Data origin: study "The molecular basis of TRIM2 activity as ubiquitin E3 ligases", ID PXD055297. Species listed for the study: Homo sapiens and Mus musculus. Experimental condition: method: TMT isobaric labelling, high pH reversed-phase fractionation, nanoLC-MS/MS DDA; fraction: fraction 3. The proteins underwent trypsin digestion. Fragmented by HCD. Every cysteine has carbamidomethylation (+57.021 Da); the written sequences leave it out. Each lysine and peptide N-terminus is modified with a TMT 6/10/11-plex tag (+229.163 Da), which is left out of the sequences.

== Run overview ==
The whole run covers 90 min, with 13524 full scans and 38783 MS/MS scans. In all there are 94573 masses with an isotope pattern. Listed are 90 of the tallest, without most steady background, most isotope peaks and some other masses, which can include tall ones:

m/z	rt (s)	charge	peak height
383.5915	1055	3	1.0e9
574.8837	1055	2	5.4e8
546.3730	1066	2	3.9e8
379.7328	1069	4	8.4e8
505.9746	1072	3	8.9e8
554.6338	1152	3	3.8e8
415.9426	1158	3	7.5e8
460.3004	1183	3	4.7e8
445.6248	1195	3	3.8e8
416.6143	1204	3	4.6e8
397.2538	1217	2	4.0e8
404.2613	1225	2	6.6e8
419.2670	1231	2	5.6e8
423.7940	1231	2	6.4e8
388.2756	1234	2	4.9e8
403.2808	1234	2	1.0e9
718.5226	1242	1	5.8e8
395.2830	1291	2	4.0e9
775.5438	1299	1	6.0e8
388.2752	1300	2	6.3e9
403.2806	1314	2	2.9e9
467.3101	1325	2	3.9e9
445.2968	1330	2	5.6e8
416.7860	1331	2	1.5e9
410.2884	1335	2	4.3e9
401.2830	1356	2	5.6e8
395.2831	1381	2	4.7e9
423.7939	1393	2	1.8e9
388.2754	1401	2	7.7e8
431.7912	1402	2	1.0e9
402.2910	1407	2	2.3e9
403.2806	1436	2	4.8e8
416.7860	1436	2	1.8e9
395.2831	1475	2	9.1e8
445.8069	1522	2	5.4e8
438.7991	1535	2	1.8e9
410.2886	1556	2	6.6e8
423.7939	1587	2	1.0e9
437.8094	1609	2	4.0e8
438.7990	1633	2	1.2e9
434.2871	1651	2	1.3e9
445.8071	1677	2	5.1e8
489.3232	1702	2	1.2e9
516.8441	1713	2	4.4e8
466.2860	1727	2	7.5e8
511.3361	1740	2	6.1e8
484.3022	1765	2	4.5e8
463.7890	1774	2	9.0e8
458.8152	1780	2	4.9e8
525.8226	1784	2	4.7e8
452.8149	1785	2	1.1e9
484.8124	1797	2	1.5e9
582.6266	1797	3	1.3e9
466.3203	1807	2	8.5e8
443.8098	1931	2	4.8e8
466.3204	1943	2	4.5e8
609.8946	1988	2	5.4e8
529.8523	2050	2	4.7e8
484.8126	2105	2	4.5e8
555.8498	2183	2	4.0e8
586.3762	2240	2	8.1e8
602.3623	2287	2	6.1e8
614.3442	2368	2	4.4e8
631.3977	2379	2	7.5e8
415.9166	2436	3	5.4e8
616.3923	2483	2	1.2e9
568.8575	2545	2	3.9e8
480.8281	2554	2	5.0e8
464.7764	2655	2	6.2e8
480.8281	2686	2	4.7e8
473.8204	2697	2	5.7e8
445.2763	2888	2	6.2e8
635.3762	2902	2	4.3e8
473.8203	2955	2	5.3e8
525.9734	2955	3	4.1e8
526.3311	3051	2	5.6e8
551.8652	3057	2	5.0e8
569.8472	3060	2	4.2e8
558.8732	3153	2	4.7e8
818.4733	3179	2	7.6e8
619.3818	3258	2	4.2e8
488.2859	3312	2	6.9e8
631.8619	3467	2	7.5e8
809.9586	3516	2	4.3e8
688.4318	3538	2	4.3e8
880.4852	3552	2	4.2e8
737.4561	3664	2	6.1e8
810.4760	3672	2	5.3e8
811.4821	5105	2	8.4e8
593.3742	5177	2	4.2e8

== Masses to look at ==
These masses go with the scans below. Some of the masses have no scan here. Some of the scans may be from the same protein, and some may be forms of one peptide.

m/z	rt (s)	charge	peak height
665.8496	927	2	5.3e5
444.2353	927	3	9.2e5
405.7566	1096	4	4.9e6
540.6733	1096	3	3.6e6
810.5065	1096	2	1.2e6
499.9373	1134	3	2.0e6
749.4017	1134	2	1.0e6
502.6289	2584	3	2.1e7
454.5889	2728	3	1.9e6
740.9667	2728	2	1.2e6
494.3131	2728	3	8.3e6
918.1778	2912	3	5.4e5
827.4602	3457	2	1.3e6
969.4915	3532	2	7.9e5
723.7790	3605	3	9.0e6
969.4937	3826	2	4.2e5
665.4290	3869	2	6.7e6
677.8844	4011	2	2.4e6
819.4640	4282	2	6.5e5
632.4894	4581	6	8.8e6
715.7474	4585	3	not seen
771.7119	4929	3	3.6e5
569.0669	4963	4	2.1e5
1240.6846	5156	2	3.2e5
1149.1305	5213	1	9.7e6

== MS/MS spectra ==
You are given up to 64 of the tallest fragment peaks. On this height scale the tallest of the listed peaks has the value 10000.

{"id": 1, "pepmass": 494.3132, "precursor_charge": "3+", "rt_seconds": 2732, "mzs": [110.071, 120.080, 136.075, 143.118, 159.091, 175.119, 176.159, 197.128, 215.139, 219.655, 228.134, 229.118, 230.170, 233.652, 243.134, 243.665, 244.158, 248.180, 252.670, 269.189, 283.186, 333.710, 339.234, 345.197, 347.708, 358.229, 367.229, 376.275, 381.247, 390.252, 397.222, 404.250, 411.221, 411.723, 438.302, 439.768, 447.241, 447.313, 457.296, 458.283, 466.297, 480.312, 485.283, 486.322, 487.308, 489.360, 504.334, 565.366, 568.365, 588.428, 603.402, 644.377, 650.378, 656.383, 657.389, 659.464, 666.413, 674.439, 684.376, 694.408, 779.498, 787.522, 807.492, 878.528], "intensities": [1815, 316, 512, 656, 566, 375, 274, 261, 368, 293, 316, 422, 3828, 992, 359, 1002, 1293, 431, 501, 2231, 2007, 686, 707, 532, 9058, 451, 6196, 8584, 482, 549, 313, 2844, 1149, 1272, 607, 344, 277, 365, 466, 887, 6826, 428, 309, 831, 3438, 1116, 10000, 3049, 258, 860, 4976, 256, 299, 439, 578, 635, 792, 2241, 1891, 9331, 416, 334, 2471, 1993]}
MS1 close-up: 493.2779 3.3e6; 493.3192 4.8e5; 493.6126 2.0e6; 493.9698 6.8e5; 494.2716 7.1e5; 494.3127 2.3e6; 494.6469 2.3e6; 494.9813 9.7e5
Call: HVVELAVQK
Match confidence: secure
Source protein: Ran-binding protein 6 (Ranbp6, Q8BIV3)
Peak identities: 110.071: imm. H, 215.139: int. EL-CO, 228.134: int. VQ, 229.118: int. VE, 230.170: intact tag, 233.652: b(2)++, 243.134: int. EL, 244.158: y(2)-NH3++, 252.670: y(2)++, 283.186: b(3)++, 339.234: a(1), 347.708: b(4)++, 367.229: b(1), 376.275: y(1), 404.250: b(5)++, 438.302: a(2), 439.768: b(6)++, 466.297: b(2), 486.322: y(2)-H2O, 487.308: y(2)-NH3, 504.334: y(2), 565.366: b(3), 603.402: y(3), 666.413: a(4), 674.439: y(4), 694.408: b(4), 779.498: a(5), 787.522: y(5), 807.492: b(5), 878.528: b(6)

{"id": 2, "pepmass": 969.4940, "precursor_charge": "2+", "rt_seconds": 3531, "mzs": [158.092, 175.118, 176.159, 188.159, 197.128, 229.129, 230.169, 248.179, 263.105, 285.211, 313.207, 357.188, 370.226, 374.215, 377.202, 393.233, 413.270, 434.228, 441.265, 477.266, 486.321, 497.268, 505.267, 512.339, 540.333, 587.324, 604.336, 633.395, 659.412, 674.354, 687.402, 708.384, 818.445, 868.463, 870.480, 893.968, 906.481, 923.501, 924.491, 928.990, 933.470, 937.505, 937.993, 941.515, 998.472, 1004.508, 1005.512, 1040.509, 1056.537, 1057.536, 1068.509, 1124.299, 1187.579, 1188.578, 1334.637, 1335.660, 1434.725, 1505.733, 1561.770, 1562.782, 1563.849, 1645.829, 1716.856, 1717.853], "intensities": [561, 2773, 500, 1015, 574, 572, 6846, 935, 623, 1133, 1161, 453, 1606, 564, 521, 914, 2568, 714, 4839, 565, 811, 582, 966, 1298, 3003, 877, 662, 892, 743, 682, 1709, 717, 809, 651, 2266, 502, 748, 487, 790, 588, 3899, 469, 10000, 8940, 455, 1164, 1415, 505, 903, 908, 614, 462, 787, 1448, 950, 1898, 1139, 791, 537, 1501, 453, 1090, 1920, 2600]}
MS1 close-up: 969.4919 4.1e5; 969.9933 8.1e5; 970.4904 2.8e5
Call: M[Oxidation]GAVFMDAPVSGGVGAAR
Match confidence: secure
Source protein: 3-hydroxyisobutyrate dehydrogenase, mitochondrial (Hibadh, Q99L13)
Peak identities: 158.092: y(1)-NH3, 175.118: y(1), 229.129: y(2)-NH3, 230.169: intact tag, 357.188: y(4)-NH3, 370.226: b(2)-CH4SO, 374.215: y(4), 377.202: b(1), 434.228: b(2), 441.265: b(3)-CH4SO, 477.266: a(3), 497.268: int. PVSGGV, 505.267: b(3), 540.333: b(4)-CH4SO, 587.324: y(7), 604.336: b(4), 674.354: y(8), 687.402: b(5)-CH4SO, 818.445: b(6)-CH4SO, 870.480: y(10), 923.501: y(11)-H2O, 924.491: y(11)-NH3, 933.470: b(7)-CH4SO, 941.515: y(11), 1004.508: b(8)-CH4SO, 1005.512: b(8)-CH4SO isotope, 1040.509: a(8), 1056.537: y(12), 1057.536: y(12) isotope, 1068.509: b(8), 1187.579: y(13), 1334.637: y(14), 1561.770: y(17)

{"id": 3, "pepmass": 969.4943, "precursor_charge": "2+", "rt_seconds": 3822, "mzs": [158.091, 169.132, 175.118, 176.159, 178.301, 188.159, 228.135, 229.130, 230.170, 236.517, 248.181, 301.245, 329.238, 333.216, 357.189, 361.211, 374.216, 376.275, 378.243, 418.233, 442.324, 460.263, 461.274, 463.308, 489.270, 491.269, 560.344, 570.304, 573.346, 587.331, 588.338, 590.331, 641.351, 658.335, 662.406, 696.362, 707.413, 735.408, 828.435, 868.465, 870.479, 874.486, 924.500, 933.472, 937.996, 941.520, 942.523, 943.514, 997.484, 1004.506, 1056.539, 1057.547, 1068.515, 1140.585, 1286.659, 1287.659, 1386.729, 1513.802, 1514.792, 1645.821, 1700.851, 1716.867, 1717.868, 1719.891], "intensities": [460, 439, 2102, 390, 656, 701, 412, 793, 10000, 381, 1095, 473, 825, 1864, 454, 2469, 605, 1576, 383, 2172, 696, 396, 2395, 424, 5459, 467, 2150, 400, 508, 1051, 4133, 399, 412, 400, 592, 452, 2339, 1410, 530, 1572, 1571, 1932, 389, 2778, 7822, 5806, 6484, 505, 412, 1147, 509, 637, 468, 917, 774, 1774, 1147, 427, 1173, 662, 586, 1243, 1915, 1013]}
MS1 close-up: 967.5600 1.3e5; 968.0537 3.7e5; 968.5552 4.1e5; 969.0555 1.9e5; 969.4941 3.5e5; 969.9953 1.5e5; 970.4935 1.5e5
The same precursor as scan 2, but 5 min later. A modification may sit on another residue here, which would move the fragments between the two sites. Shared peaks include scan 2's b(8), y(1), y(4), y(7), y(10), y(11) and y(12).
Call: MGAVFM[Oxidation]DAPVSGGVGAAR
Match confidence: secure
Source protein: 3-hydroxyisobutyrate dehydrogenase, mitochondrial (Hibadh, Q99L13)
Peak identities: 158.091: y(1)-NH3, 175.118: y(1), 228.135: int. GAV, 229.130: y(2)-NH3, 230.170: intact tag, 333.216: a(1), 357.189: y(4)-NH3, 361.211: b(1), 374.216: y(4), 418.233: b(2), 461.274: a(3), 489.270: b(3), 560.344: a(4), 570.304: y(7)-NH3, 587.331: y(7), 588.338: b(4), 707.413: a(5), 735.408: b(5), 870.479: y(10), 924.500: y(11)-NH3, 933.472: b(7)-CH4SO, 941.520: y(11), 942.523: y(11) isotope, 997.484: b(7), 1004.506: b(8)-CH4SO, 1056.539: y(12), 1057.547: y(12) isotope, 1068.515: b(8), 1286.659: y(14)-CH4SO, 1287.659: b(11)-CH4SO

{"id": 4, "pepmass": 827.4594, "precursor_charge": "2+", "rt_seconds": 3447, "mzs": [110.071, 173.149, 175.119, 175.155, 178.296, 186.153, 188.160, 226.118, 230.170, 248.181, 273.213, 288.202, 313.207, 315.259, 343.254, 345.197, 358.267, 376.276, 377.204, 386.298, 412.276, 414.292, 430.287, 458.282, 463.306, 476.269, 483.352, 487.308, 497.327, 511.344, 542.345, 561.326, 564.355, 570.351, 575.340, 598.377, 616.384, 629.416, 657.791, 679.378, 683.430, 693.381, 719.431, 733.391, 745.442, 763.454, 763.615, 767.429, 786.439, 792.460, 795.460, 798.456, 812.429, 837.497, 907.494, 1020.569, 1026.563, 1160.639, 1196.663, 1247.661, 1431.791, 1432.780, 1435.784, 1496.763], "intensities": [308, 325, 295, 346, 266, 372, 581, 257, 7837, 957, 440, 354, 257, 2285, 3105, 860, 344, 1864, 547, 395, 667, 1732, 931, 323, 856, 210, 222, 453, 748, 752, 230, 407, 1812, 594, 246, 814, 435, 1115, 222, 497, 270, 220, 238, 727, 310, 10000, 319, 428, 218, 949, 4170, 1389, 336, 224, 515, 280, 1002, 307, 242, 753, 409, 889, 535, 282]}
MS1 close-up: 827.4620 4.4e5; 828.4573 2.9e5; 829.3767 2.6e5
Call: ISGM[Oxidation]IDLDTSK
Match confidence: probable
Other possibilities: VTGM[Oxidation]IDLDTSK [outside chance]
Source protein: Oxysterol-binding protein-related protein 2 (Osbpl2, Q8BX94)
Peak identities (best match): 230.170: intact tag, 315.259: a(1), 343.254: b(1), 358.267: y(1)-H2O, 376.276: y(1), 412.276: b(2)-H2O, 430.287: b(2), 463.306: y(2), 487.308: b(3), 564.355: y(3), 679.378: y(4), 683.430: b(5)-CH4SO, 792.460: y(5), 795.460: prec-CH4SO++, 798.456: b(6)-CH4SO, 907.494: y(6), 1020.569: y(7), 1026.563: b(8)-CH4SO, 1160.639: y(9)-CH4SO, 1247.661: y(10)-CH4SO

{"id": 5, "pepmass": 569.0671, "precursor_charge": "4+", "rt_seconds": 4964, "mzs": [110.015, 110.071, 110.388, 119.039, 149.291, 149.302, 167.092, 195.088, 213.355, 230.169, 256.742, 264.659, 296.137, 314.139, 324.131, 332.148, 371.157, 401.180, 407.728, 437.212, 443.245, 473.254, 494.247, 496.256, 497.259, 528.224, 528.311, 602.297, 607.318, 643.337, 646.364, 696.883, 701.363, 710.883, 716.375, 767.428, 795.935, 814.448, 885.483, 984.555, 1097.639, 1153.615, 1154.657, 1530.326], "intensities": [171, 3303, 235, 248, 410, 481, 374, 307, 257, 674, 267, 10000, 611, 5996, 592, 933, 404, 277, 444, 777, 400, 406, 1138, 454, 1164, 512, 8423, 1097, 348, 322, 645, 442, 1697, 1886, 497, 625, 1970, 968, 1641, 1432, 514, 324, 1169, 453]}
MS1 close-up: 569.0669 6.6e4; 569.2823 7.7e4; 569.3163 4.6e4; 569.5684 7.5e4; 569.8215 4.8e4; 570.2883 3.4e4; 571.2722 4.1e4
Call: unassigned

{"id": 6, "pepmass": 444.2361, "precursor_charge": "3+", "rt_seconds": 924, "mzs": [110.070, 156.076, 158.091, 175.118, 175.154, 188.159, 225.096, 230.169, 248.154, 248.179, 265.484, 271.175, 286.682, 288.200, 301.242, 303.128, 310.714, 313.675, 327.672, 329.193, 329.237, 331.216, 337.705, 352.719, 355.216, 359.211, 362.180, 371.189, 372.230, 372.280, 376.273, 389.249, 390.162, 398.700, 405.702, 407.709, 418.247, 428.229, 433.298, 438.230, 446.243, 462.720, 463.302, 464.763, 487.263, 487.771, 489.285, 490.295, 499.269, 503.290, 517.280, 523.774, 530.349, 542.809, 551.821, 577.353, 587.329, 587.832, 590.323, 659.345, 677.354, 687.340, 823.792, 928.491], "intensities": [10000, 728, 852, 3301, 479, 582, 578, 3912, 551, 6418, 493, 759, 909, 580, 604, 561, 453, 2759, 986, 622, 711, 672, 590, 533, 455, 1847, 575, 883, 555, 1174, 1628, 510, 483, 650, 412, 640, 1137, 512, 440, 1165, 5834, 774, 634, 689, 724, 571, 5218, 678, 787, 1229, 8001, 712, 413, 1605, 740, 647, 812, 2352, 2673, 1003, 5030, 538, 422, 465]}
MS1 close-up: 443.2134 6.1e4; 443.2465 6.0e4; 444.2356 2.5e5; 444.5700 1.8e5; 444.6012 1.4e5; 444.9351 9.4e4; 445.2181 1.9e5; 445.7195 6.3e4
Call: ESAHSSNTLR
Match confidence: secure
Source protein: Zinc finger protein 57 (Zfp57, Q8C6P8)
Peak identities: 110.070: imm. H, 158.091: y(1)-NH3, 175.118: y(1), 225.096: int. HS, 230.169: intact tag, 271.175: y(2)-NH3, 288.200: y(2), 303.128: int. SNT, 327.672: b(4)++, 331.216: a(1), 359.211: b(1), 362.180: b(5)-H2O++, 371.189: b(5)++, 389.249: y(3), 390.162: int. SSNT, 398.700: y(7)-H2O++, 405.702: b(6)-H2O++, 407.709: y(7)++, 418.247: a(2), 428.229: b(2)-H2O, 438.230: prec-H2O+++, 446.243: b(2), 462.720: b(7)-H2O++, 489.285: a(3), 499.269: b(3)-H2O, 503.290: y(4), 517.280: b(3), 590.323: y(5), 659.345: y(6)-H2O, 677.354: y(6)

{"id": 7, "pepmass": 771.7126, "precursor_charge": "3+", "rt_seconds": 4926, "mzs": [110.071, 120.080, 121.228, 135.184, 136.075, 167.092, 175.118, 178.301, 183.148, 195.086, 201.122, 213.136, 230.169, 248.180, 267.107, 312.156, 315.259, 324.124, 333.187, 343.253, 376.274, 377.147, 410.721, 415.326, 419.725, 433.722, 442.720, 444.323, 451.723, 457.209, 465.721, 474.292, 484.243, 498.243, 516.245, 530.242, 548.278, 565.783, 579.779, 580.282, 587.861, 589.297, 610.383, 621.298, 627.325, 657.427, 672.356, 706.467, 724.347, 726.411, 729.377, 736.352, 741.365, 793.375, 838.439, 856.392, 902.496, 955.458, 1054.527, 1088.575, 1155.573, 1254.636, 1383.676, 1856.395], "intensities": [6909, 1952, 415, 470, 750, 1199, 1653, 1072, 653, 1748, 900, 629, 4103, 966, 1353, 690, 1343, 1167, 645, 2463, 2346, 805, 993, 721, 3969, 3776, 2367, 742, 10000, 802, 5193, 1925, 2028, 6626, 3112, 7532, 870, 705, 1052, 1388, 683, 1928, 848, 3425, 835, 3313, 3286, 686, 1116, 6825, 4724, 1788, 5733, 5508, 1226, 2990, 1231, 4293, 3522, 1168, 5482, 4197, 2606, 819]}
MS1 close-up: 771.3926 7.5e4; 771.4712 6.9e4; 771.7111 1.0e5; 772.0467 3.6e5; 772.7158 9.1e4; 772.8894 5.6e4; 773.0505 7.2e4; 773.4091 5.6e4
Call: LMM[Oxidation]DGHEVTVVDNFFTGR
Match confidence: secure
Source protein: UDP-glucuronic acid decarboxylase 1 (Uxs1, Q91XL3)
Peak identities: 110.071: imm. H, 120.080: imm. F, 167.092: int. GH-CO, 175.118: y(1), 195.086: int. GH, 201.122: int. VT, 230.169: intact tag, 267.107: int. HE, 315.259: a(1), 333.187: y(3), 343.253: b(1), 377.147: int. DNF, 465.721: b(6)++, 474.292: b(2), 530.242: b(7)++, 579.779: b(8)++, 580.282: b(8)++ isotope, 621.298: b(9)-H2O++, 627.325: y(5), 672.356: b(4)-CH4SO, 724.347: y(6)-NH3, 729.377: b(5)-CH4SO, 736.352: b(4), 741.365: y(6), 793.375: b(5), 856.392: y(7), 955.458: y(8), 1054.527: y(9), 1155.573: y(10), 1254.636: y(11), 1383.676: y(12)

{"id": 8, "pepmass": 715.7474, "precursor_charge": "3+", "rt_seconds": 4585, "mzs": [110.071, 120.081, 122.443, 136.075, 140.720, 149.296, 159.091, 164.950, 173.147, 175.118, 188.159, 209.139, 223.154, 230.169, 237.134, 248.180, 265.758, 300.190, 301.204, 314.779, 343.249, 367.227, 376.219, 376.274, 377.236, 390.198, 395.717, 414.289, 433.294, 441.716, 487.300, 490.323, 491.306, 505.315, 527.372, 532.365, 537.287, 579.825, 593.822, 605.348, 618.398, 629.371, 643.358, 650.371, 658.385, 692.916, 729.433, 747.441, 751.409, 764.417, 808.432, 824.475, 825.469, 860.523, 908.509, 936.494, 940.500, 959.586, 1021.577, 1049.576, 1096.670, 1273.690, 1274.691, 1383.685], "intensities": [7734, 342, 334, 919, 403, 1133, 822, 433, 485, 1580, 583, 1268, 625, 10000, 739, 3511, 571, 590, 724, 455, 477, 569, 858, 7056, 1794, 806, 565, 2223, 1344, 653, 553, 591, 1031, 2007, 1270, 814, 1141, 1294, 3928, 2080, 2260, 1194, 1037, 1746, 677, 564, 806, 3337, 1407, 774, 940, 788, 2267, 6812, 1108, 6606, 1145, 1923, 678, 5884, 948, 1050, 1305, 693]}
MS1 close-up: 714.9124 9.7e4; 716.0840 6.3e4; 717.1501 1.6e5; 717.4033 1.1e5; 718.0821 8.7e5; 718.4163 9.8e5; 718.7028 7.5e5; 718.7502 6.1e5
Call: YGSLTGQLHVIELEK
Match confidence: secure
Source protein: Multiple PDZ domain protein (Mpdz, Q8VBX6)
Peak identities: 110.071: imm. H, 136.075: imm. Y, 209.139: int. HV-CO, 230.169: intact tag, 237.134: int. HV, 376.274: y(1), 487.300: y(2)-H2O, 505.315: y(2), 537.287: b(3), 593.822: b(9)++, 618.398: y(3), 643.358: b(10)++, 650.371: b(4), 729.433: y(4)-H2O, 747.441: y(4), 751.409: b(5), 764.417: b(12)++, 808.432: b(6), 860.523: y(5), 936.494: b(7), 959.586: y(6), 1021.577: a(8), 1049.576: b(8)

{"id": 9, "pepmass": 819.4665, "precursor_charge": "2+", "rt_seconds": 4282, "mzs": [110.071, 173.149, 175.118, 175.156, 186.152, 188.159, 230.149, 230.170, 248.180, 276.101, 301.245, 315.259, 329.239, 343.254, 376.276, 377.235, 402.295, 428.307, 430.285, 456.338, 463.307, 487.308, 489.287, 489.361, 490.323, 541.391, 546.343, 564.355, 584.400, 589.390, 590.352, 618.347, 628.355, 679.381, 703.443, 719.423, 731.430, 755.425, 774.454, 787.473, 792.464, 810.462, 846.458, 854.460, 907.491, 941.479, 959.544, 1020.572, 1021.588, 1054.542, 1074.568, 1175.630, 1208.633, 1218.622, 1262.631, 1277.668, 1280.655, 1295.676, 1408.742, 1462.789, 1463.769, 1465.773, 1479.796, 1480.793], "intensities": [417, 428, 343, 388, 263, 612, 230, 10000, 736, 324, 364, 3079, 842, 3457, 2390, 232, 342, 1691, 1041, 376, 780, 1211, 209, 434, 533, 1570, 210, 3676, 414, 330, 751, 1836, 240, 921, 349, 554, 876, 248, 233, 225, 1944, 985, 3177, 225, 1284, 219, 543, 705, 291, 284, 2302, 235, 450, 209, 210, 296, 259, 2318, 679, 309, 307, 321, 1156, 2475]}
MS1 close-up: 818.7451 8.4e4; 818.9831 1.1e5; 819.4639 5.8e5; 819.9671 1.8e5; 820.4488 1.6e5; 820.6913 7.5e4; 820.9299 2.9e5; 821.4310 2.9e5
Relative to scan 4, the neutral mass is about 15.99 Da lighter. Recurring here: that scan's b(3), y(1), y(2), y(3), y(4), y(5), y(6) and y(7).
Call: ISGMIDLDTSK
Match confidence: secure
Source protein: Oxysterol-binding protein-related protein 2 (Osbpl2, Q8BX94)
Peak identities: 230.170: intact tag, 276.101: int. SGM, 315.259: a(1), 343.254: b(1), 376.276: y(1), 402.295: a(2), 430.285: b(2), 463.307: y(2), 487.308: b(3), 546.343: y(3)-H2O, 564.355: y(3), 590.352: a(4), 618.347: b(4), 679.381: y(4), 731.430: b(5), 774.454: y(5)-H2O, 792.464: y(5), 810.462: prec-H2O++, 846.458: b(6), 907.491: y(6), 959.544: b(7), 1020.572: y(7), 1074.568: b(8), 1208.633: y(9), 1277.668: y(10)-H2O, 1295.676: y(10)

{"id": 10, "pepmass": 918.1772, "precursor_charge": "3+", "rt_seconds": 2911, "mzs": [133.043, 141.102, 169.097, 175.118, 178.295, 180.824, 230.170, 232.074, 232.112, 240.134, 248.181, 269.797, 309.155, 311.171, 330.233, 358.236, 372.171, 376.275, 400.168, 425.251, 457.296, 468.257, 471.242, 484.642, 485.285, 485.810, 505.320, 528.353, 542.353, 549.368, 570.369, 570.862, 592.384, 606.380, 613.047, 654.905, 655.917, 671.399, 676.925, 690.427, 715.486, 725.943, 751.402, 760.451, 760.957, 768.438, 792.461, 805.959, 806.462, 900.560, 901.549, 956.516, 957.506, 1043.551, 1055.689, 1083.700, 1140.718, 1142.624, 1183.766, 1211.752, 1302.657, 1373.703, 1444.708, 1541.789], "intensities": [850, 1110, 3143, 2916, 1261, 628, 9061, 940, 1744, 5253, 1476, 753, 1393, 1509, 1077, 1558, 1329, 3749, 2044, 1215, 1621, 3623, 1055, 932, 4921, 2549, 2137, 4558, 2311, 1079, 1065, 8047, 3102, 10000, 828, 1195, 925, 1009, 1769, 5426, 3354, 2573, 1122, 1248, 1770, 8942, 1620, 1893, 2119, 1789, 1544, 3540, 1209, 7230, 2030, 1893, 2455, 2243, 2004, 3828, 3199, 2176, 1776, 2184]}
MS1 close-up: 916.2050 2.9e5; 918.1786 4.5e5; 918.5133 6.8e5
Call: QKPTGIGAPAACVSSTPSVPAAAR
Match confidence: secure
Source protein: Symplekin (Sympk, Q80X82)
Peak identities: 133.043: imm. C(cam), 141.102: int. AP-CO, 169.097: int. AP, 175.118: y(1), 230.170: intact tag, 232.074: int. AC, 240.134: int. APA, 311.171: int. APAA, 330.233: a(1), 358.236: b(1), 400.168: int. PAAC, 457.296: b(4)++, 468.257: y(5)-NH3, 485.285: y(5), 485.810: b(5)++, 542.353: b(6)++, 570.862: b(7)++, 606.380: b(8)++, 654.905: b(9)++, 690.427: b(10)++, 715.486: b(2), 725.943: b(11)++, 751.402: y(8)-NH3, 768.438: y(8), 805.959: b(12)++, 806.462: b(12)++ isotope, 956.516: y(10), 1043.551: y(11), 1083.700: b(6), 1140.718: b(7), 1142.624: y(12), 1183.766: a(8), 1211.752: b(8), 1302.657: y(13), 1373.703: y(14), 1444.708: y(15), 1541.789: y(16)

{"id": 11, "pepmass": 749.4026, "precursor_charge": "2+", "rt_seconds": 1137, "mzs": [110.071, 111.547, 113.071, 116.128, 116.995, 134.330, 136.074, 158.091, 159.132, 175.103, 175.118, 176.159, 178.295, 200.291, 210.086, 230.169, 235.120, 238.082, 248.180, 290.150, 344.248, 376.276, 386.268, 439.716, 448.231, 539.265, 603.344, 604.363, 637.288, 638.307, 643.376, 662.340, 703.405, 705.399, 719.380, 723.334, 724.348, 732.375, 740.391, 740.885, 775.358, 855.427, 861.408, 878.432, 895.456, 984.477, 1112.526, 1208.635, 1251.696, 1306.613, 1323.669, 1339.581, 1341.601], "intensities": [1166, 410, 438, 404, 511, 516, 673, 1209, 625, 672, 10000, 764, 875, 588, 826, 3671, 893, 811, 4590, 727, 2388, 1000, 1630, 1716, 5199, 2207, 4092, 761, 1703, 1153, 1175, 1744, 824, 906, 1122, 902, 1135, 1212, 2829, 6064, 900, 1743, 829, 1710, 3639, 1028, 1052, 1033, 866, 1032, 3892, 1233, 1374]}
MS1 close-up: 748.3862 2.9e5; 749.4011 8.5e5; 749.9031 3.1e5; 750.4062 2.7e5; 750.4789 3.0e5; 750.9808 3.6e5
Call: RQEHDISLDR
Match confidence: secure
Source protein: Symplekin (Sympk, Q80X82)
Peak identities: 110.071: imm. H, 158.091: y(1)-NH3, 175.118: y(1), 230.169: intact tag, 290.150: y(2), 386.268: b(1), 439.716: b(5)-NH3++, 448.231: b(5)++, 603.344: y(5), 643.376: b(3), 662.340: b(9)++, 740.391: prec-H2O++, 740.885: prec-NH3++, 855.427: y(7), 878.432: b(5)-NH3, 895.456: b(5), 984.477: y(8), 1112.526: y(9), 1208.635: b(8), 1323.669: b(9)

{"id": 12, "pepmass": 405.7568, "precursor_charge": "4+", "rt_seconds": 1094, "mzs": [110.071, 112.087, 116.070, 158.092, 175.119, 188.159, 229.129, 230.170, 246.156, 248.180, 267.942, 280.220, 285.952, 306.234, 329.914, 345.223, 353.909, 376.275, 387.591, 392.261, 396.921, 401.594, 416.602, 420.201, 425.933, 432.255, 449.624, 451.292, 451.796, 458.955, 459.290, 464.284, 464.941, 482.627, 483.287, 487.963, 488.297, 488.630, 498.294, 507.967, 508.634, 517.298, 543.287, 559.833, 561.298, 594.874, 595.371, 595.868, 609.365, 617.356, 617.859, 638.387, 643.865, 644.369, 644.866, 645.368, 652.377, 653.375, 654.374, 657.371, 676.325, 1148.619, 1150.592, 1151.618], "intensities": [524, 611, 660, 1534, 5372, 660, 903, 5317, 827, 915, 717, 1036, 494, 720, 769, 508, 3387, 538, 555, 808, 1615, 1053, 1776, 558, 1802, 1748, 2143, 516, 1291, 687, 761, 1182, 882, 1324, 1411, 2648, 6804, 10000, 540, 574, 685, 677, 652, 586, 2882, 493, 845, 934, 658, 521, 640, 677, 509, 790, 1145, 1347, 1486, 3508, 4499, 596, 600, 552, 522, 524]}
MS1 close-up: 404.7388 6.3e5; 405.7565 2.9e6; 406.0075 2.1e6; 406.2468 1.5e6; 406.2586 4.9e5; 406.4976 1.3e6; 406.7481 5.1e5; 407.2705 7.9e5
Call: KKDESVAR
Match confidence: secure
Source protein: Secretogranin-1 (Chgb, P16014)
Peak identities: 112.087: imm. R-NH3, 158.092: y(1)-NH3, 175.119: y(1), 229.129: y(2)-NH3, 230.170: intact tag, 246.156: y(2), 345.223: y(3), 353.909: b(3)+++, 396.921: b(4)+++, 425.933: b(5)+++, 432.255: y(4), 458.955: b(6)+++, 459.290: b(6)+++ isotope, 517.298: y(7)++, 543.287: y(5)-H2O, 561.298: y(5), 594.874: b(4)++, 676.325: y(6)

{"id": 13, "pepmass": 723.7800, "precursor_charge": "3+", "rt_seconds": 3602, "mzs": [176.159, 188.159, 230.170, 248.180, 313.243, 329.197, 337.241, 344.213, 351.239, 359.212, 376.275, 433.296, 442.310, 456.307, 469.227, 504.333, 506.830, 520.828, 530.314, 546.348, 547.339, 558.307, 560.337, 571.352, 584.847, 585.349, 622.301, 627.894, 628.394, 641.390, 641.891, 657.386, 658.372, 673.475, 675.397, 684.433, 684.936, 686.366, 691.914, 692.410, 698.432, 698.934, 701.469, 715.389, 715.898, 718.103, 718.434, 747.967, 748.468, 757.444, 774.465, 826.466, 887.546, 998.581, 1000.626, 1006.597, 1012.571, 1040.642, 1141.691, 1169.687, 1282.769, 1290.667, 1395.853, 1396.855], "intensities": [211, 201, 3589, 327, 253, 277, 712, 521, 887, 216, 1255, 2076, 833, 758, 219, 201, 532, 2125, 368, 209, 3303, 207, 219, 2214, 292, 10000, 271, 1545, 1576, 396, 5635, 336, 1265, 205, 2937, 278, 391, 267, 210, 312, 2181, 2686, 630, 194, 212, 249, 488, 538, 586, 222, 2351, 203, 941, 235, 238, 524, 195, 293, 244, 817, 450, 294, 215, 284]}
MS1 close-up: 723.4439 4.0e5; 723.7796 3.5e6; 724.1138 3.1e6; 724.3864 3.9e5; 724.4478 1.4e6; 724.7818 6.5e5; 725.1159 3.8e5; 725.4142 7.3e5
Call: NKPIEEIIVQNGK
Match confidence: secure
Source protein: Rab GDP dissociation inhibitor beta (Gdi2, Q61598)
Peak identities: 230.170: intact tag, 344.213: b(1), 351.239: b(2)++, 376.275: y(1), 433.296: y(2), 456.307: b(4)++, 469.227: int. PIEE, 520.828: b(5)++, 530.314: y(3)-NH3, 547.339: y(3), 585.349: b(6)++, 641.891: b(7)++, 657.386: y(4)-H2O, 658.372: y(4)-NH3, 673.475: a(2), 675.397: y(4), 698.432: b(8)++, 698.934: b(8)++ isotope, 701.469: b(2), 718.103: prec-NH3+++, 718.434: prec-NH3+++ isotope, 747.967: b(9)++, 748.468: b(9)++ isotope, 757.444: y(5)-NH3, 774.465: y(5), 887.546: y(6), 1000.626: y(7), 1040.642: b(5), 1141.691: a(6), 1169.687: b(6), 1282.769: b(7), 1395.853: b(8), 1396.855: b(8) isotope

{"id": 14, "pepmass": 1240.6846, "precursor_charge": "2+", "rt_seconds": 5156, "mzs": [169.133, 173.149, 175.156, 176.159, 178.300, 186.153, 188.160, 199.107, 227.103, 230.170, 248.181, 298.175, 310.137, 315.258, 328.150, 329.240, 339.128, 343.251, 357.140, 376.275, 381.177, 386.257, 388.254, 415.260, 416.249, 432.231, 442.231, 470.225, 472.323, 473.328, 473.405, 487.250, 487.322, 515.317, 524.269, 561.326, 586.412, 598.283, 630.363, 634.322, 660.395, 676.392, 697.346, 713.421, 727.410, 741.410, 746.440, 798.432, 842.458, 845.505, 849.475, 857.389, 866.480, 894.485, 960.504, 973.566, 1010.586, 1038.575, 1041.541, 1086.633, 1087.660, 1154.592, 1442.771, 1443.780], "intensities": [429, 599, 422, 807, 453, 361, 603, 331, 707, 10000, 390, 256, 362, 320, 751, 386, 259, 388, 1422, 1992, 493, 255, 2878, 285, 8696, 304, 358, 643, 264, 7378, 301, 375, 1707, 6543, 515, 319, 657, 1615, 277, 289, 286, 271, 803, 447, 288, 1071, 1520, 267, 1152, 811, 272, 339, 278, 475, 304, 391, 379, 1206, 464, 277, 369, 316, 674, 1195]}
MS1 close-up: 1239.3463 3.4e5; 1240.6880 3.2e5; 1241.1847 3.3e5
Call: WVPETPVPGSDLQVCLPK
Match confidence: secure
Source protein: Glypican-3 (Gpc3, Q8CFZ4)
Peak identities: 199.107: int. TP, 227.103: int. PE, 230.170: intact tag, 298.175: int. TPV, 310.137: int. PET-H2O, 328.150: int. PET, 357.140: int. PGSD, 376.275: y(1), 388.254: a(1), 416.249: b(1), 470.225: int. PGSDL, 473.328: y(2), 487.322: a(2), 515.317: b(2), 524.269: int. PETPV, 586.412: y(3), 598.283: int. PGSDLQ, 741.410: b(4), 746.440: y(4), 842.458: b(5), 845.505: y(5), 973.566: y(6), 1010.586: a(7), 1038.575: b(7), 1086.633: y(7), 1442.771: y(11)

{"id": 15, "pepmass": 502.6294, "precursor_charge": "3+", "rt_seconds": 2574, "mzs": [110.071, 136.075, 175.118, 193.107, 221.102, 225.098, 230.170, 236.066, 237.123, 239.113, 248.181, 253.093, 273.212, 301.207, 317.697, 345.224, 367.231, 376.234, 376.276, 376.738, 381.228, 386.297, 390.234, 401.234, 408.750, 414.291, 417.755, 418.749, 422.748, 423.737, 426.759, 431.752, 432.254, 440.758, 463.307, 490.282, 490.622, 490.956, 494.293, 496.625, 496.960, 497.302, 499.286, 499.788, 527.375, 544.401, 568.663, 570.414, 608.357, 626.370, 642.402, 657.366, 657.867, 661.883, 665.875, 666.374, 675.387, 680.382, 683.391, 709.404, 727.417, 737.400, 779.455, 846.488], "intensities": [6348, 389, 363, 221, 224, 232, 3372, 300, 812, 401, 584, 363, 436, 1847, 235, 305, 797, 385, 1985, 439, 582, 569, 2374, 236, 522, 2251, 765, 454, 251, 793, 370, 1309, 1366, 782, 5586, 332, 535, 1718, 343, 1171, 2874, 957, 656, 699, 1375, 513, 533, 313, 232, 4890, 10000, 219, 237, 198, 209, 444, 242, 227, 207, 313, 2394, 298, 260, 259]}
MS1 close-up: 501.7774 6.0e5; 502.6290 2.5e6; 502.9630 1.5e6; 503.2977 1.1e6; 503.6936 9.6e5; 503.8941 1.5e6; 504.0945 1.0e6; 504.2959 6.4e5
Call: AILDHTYSK
Match confidence: secure
Source protein: Actin-like protein 6B (Actl6b, Q99MR0)
Peak identities: 110.071: imm. H, 136.075: imm. Y, 221.102: int. HT-H2O, 225.098: int. DH-CO, 230.170: intact tag, 239.113: int. HT, 253.093: int. DH, 273.212: a(1), 301.207: b(1), 376.276: y(1), 381.228: b(5)-H2O++, 386.297: a(2), 390.234: b(5)++, 414.291: b(2), 423.737: y(5)-H2O++, 431.752: b(6)-H2O++, 432.254: b(6)-H2O++ isotope, 440.758: b(6)++, 463.307: y(2), 496.625: prec-H2O+++, 527.375: b(3), 608.357: y(3)-H2O, 626.370: y(3), 642.402: b(4), 709.404: y(4)-H2O, 727.417: y(4), 779.455: b(5)

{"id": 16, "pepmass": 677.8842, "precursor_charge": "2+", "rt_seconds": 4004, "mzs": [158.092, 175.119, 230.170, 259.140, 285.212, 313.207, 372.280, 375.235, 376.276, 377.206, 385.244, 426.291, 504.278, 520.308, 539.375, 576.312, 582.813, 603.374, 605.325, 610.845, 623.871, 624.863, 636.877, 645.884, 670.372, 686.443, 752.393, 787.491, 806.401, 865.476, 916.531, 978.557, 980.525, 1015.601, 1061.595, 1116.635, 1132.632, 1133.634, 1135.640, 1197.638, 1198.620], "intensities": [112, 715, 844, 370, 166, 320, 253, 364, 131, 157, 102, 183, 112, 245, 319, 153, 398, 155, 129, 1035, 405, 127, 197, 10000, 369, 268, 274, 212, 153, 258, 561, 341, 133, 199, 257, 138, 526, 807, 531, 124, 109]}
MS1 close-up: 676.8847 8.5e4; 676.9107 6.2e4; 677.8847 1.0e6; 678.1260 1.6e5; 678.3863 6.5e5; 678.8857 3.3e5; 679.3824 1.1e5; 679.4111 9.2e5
Call: M[Oxidation]LLFTEVTR
Match confidence: secure
Source protein: Rab GDP dissociation inhibitor beta (Gdi2, Q61598)
Peak identities: 158.092: y(1)-NH3, 175.119: y(1), 230.170: intact tag, 259.140: y(2)-NH3, 375.235: y(3), 377.206: b(1), 426.291: b(2)-CH4SO, 504.278: y(4), 539.375: b(3)-CH4SO, 603.374: b(3), 605.325: y(5), 645.884: prec-CH4SO++, 686.443: b(4)-CH4SO, 752.393: y(6), 787.491: b(5)-CH4SO, 865.476: y(7), 916.531: b(6)-CH4SO, 978.557: y(8), 980.525: b(6), 1015.601: b(7)-CH4SO, 1061.595: b(7)-H2O

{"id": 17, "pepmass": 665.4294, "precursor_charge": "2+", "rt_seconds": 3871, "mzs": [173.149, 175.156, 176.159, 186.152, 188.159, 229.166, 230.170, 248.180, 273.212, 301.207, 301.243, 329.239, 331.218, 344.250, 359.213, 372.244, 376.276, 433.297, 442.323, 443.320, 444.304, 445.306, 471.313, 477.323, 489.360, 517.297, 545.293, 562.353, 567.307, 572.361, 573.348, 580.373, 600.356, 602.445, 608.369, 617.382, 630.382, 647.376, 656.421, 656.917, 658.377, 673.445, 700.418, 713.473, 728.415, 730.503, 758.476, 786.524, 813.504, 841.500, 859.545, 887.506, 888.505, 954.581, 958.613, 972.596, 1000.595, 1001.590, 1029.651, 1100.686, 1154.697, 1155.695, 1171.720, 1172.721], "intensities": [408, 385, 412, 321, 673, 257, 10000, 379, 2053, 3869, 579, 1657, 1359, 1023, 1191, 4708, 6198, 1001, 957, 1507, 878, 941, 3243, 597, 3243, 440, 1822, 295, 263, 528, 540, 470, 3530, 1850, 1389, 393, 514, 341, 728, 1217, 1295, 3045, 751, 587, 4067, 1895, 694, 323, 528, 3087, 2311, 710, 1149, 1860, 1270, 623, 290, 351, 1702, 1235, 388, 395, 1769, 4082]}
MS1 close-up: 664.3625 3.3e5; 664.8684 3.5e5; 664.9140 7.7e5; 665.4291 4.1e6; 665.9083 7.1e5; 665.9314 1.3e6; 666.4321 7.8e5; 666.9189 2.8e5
Call: AAVEQLLK
Match confidence: secure
Source protein: Symplekin (Sympk, Q80X82)
Peak identities: 230.170: intact tag, 273.212: a(1), 301.207: b(1), 344.250: a(2), 372.244: b(2), 376.276: y(1), 443.320: a(3), 471.313: b(3), 489.360: y(2), 572.361: a(4), 600.356: b(4), 602.445: y(3), 656.421: prec-H2O++, 656.917: prec-NH3++, 700.418: a(5), 713.473: y(4)-NH3, 728.415: b(5), 730.503: y(4), 813.504: a(6), 841.500: b(6), 859.545: y(5), 954.581: b(7), 958.613: y(6), 1029.651: y(7)

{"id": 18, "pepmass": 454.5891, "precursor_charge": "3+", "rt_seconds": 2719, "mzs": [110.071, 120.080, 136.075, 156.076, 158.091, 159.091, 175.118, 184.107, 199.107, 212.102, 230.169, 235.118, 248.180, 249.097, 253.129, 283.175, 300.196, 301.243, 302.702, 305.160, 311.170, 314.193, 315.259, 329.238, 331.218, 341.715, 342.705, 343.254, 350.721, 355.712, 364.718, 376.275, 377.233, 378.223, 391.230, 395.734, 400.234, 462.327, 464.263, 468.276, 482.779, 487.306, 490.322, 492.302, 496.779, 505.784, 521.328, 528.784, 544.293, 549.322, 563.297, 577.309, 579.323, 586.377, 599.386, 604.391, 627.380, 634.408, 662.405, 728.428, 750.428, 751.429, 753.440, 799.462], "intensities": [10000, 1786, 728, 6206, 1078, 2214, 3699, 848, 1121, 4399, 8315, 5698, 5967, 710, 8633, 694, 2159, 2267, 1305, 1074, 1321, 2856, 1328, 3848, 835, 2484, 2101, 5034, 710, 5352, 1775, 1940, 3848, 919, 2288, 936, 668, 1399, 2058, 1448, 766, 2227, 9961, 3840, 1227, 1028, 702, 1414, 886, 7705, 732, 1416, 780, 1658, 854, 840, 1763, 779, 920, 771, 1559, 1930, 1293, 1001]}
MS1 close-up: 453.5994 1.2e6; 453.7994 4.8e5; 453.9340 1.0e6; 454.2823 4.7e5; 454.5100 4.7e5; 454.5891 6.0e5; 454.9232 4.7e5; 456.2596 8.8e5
Call: LFHTAPNVPH
Match confidence: secure
Source protein: Methionine aminopeptidase 1 (Metap1, Q8BP48)
Peak identities: 110.071: imm. H, 120.080: imm. F, 156.076: y(1), 184.107: int. PN-CO, 212.102: int. PN, 230.169: intact tag, 235.118: y(2)-H2O, 253.129: y(2), 311.170: int. PNV, 314.193: b(3)++, 315.259: a(1), 343.254: b(1), 355.712: b(4)-H2O++, 364.718: b(4)++, 391.230: b(5)-H2O++, 400.234: b(5)++, 462.327: a(2), 490.322: b(2), 496.779: b(7)-H2O++, 505.784: b(7)++, 563.297: y(5), 599.386: a(3), 627.380: b(3), 728.428: b(4), 799.462: b(5)

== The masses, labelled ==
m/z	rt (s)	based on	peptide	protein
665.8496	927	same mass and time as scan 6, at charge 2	ESAHSSNTLR	Zfp57
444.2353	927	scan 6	ESAHSSNTLR	Zfp57
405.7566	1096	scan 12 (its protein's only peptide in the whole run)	KKDESVAR	Chgb (rests on one peptide)
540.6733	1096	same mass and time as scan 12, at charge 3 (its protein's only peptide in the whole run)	KKDESVAR	Chgb (rests on one peptide)
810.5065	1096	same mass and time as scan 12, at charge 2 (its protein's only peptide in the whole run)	KKDESVAR	Chgb (rests on one peptide)
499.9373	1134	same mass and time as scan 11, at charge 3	RQEHDISLDR	Sympk
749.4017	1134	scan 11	RQEHDISLDR	Sympk
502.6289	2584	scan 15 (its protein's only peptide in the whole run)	AILDHTYSK	Actl6b (rests on one peptide)
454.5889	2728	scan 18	LFHTAPNVPH	Metap1
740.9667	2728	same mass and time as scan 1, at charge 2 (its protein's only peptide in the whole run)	HVVELAVQK	Ranbp6 (rests on one peptide)
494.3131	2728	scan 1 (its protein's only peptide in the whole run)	HVVELAVQK	Ranbp6 (rests on one peptide)
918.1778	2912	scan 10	QKPTGIGAPAACVSSTPSVPAAAR	Sympk
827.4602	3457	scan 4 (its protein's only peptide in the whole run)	ISGM[Oxidation]IDLDTSK	Osbpl2 (rests on one peptide)
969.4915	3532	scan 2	M[Oxidation]GAVFMDAPVSGGVGAAR	Hibadh
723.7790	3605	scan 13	NKPIEEIIVQNGK	Gdi2
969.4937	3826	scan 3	MGAVFM[Oxidation]DAPVSGGVGAAR	Hibadh
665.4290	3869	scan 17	AAVEQLLK	Sympk
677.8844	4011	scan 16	M[Oxidation]LLFTEVTR	Gdi2
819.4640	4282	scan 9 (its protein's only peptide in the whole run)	ISGMIDLDTSK	Osbpl2 (rests on one peptide)
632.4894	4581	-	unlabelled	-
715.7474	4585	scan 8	YGSLTGQLHVIELEK	Mpdz
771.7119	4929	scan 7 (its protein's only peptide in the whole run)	LMM[Oxidation]DGHEVTVVDNFFTGR	Uxs1 (rests on one peptide)
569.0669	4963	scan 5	unlabelled	-
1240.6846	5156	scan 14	WVPETPVPGSDLQVCLPK	Gpc3
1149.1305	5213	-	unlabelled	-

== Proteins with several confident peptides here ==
- Scans 10, 11 and 17: 3 peptides of Symplekin (Sympk, Q80X82). These scans cover residues 206-215, 234-241 and 1173-1196 of its 1288 residues.
- Scans 13 and 16: 2 peptides of Rab GDP dissociation inhibitor beta (Gdi2, Q61598). These scans cover residues 90-98 and 252-264 of its 445 residues.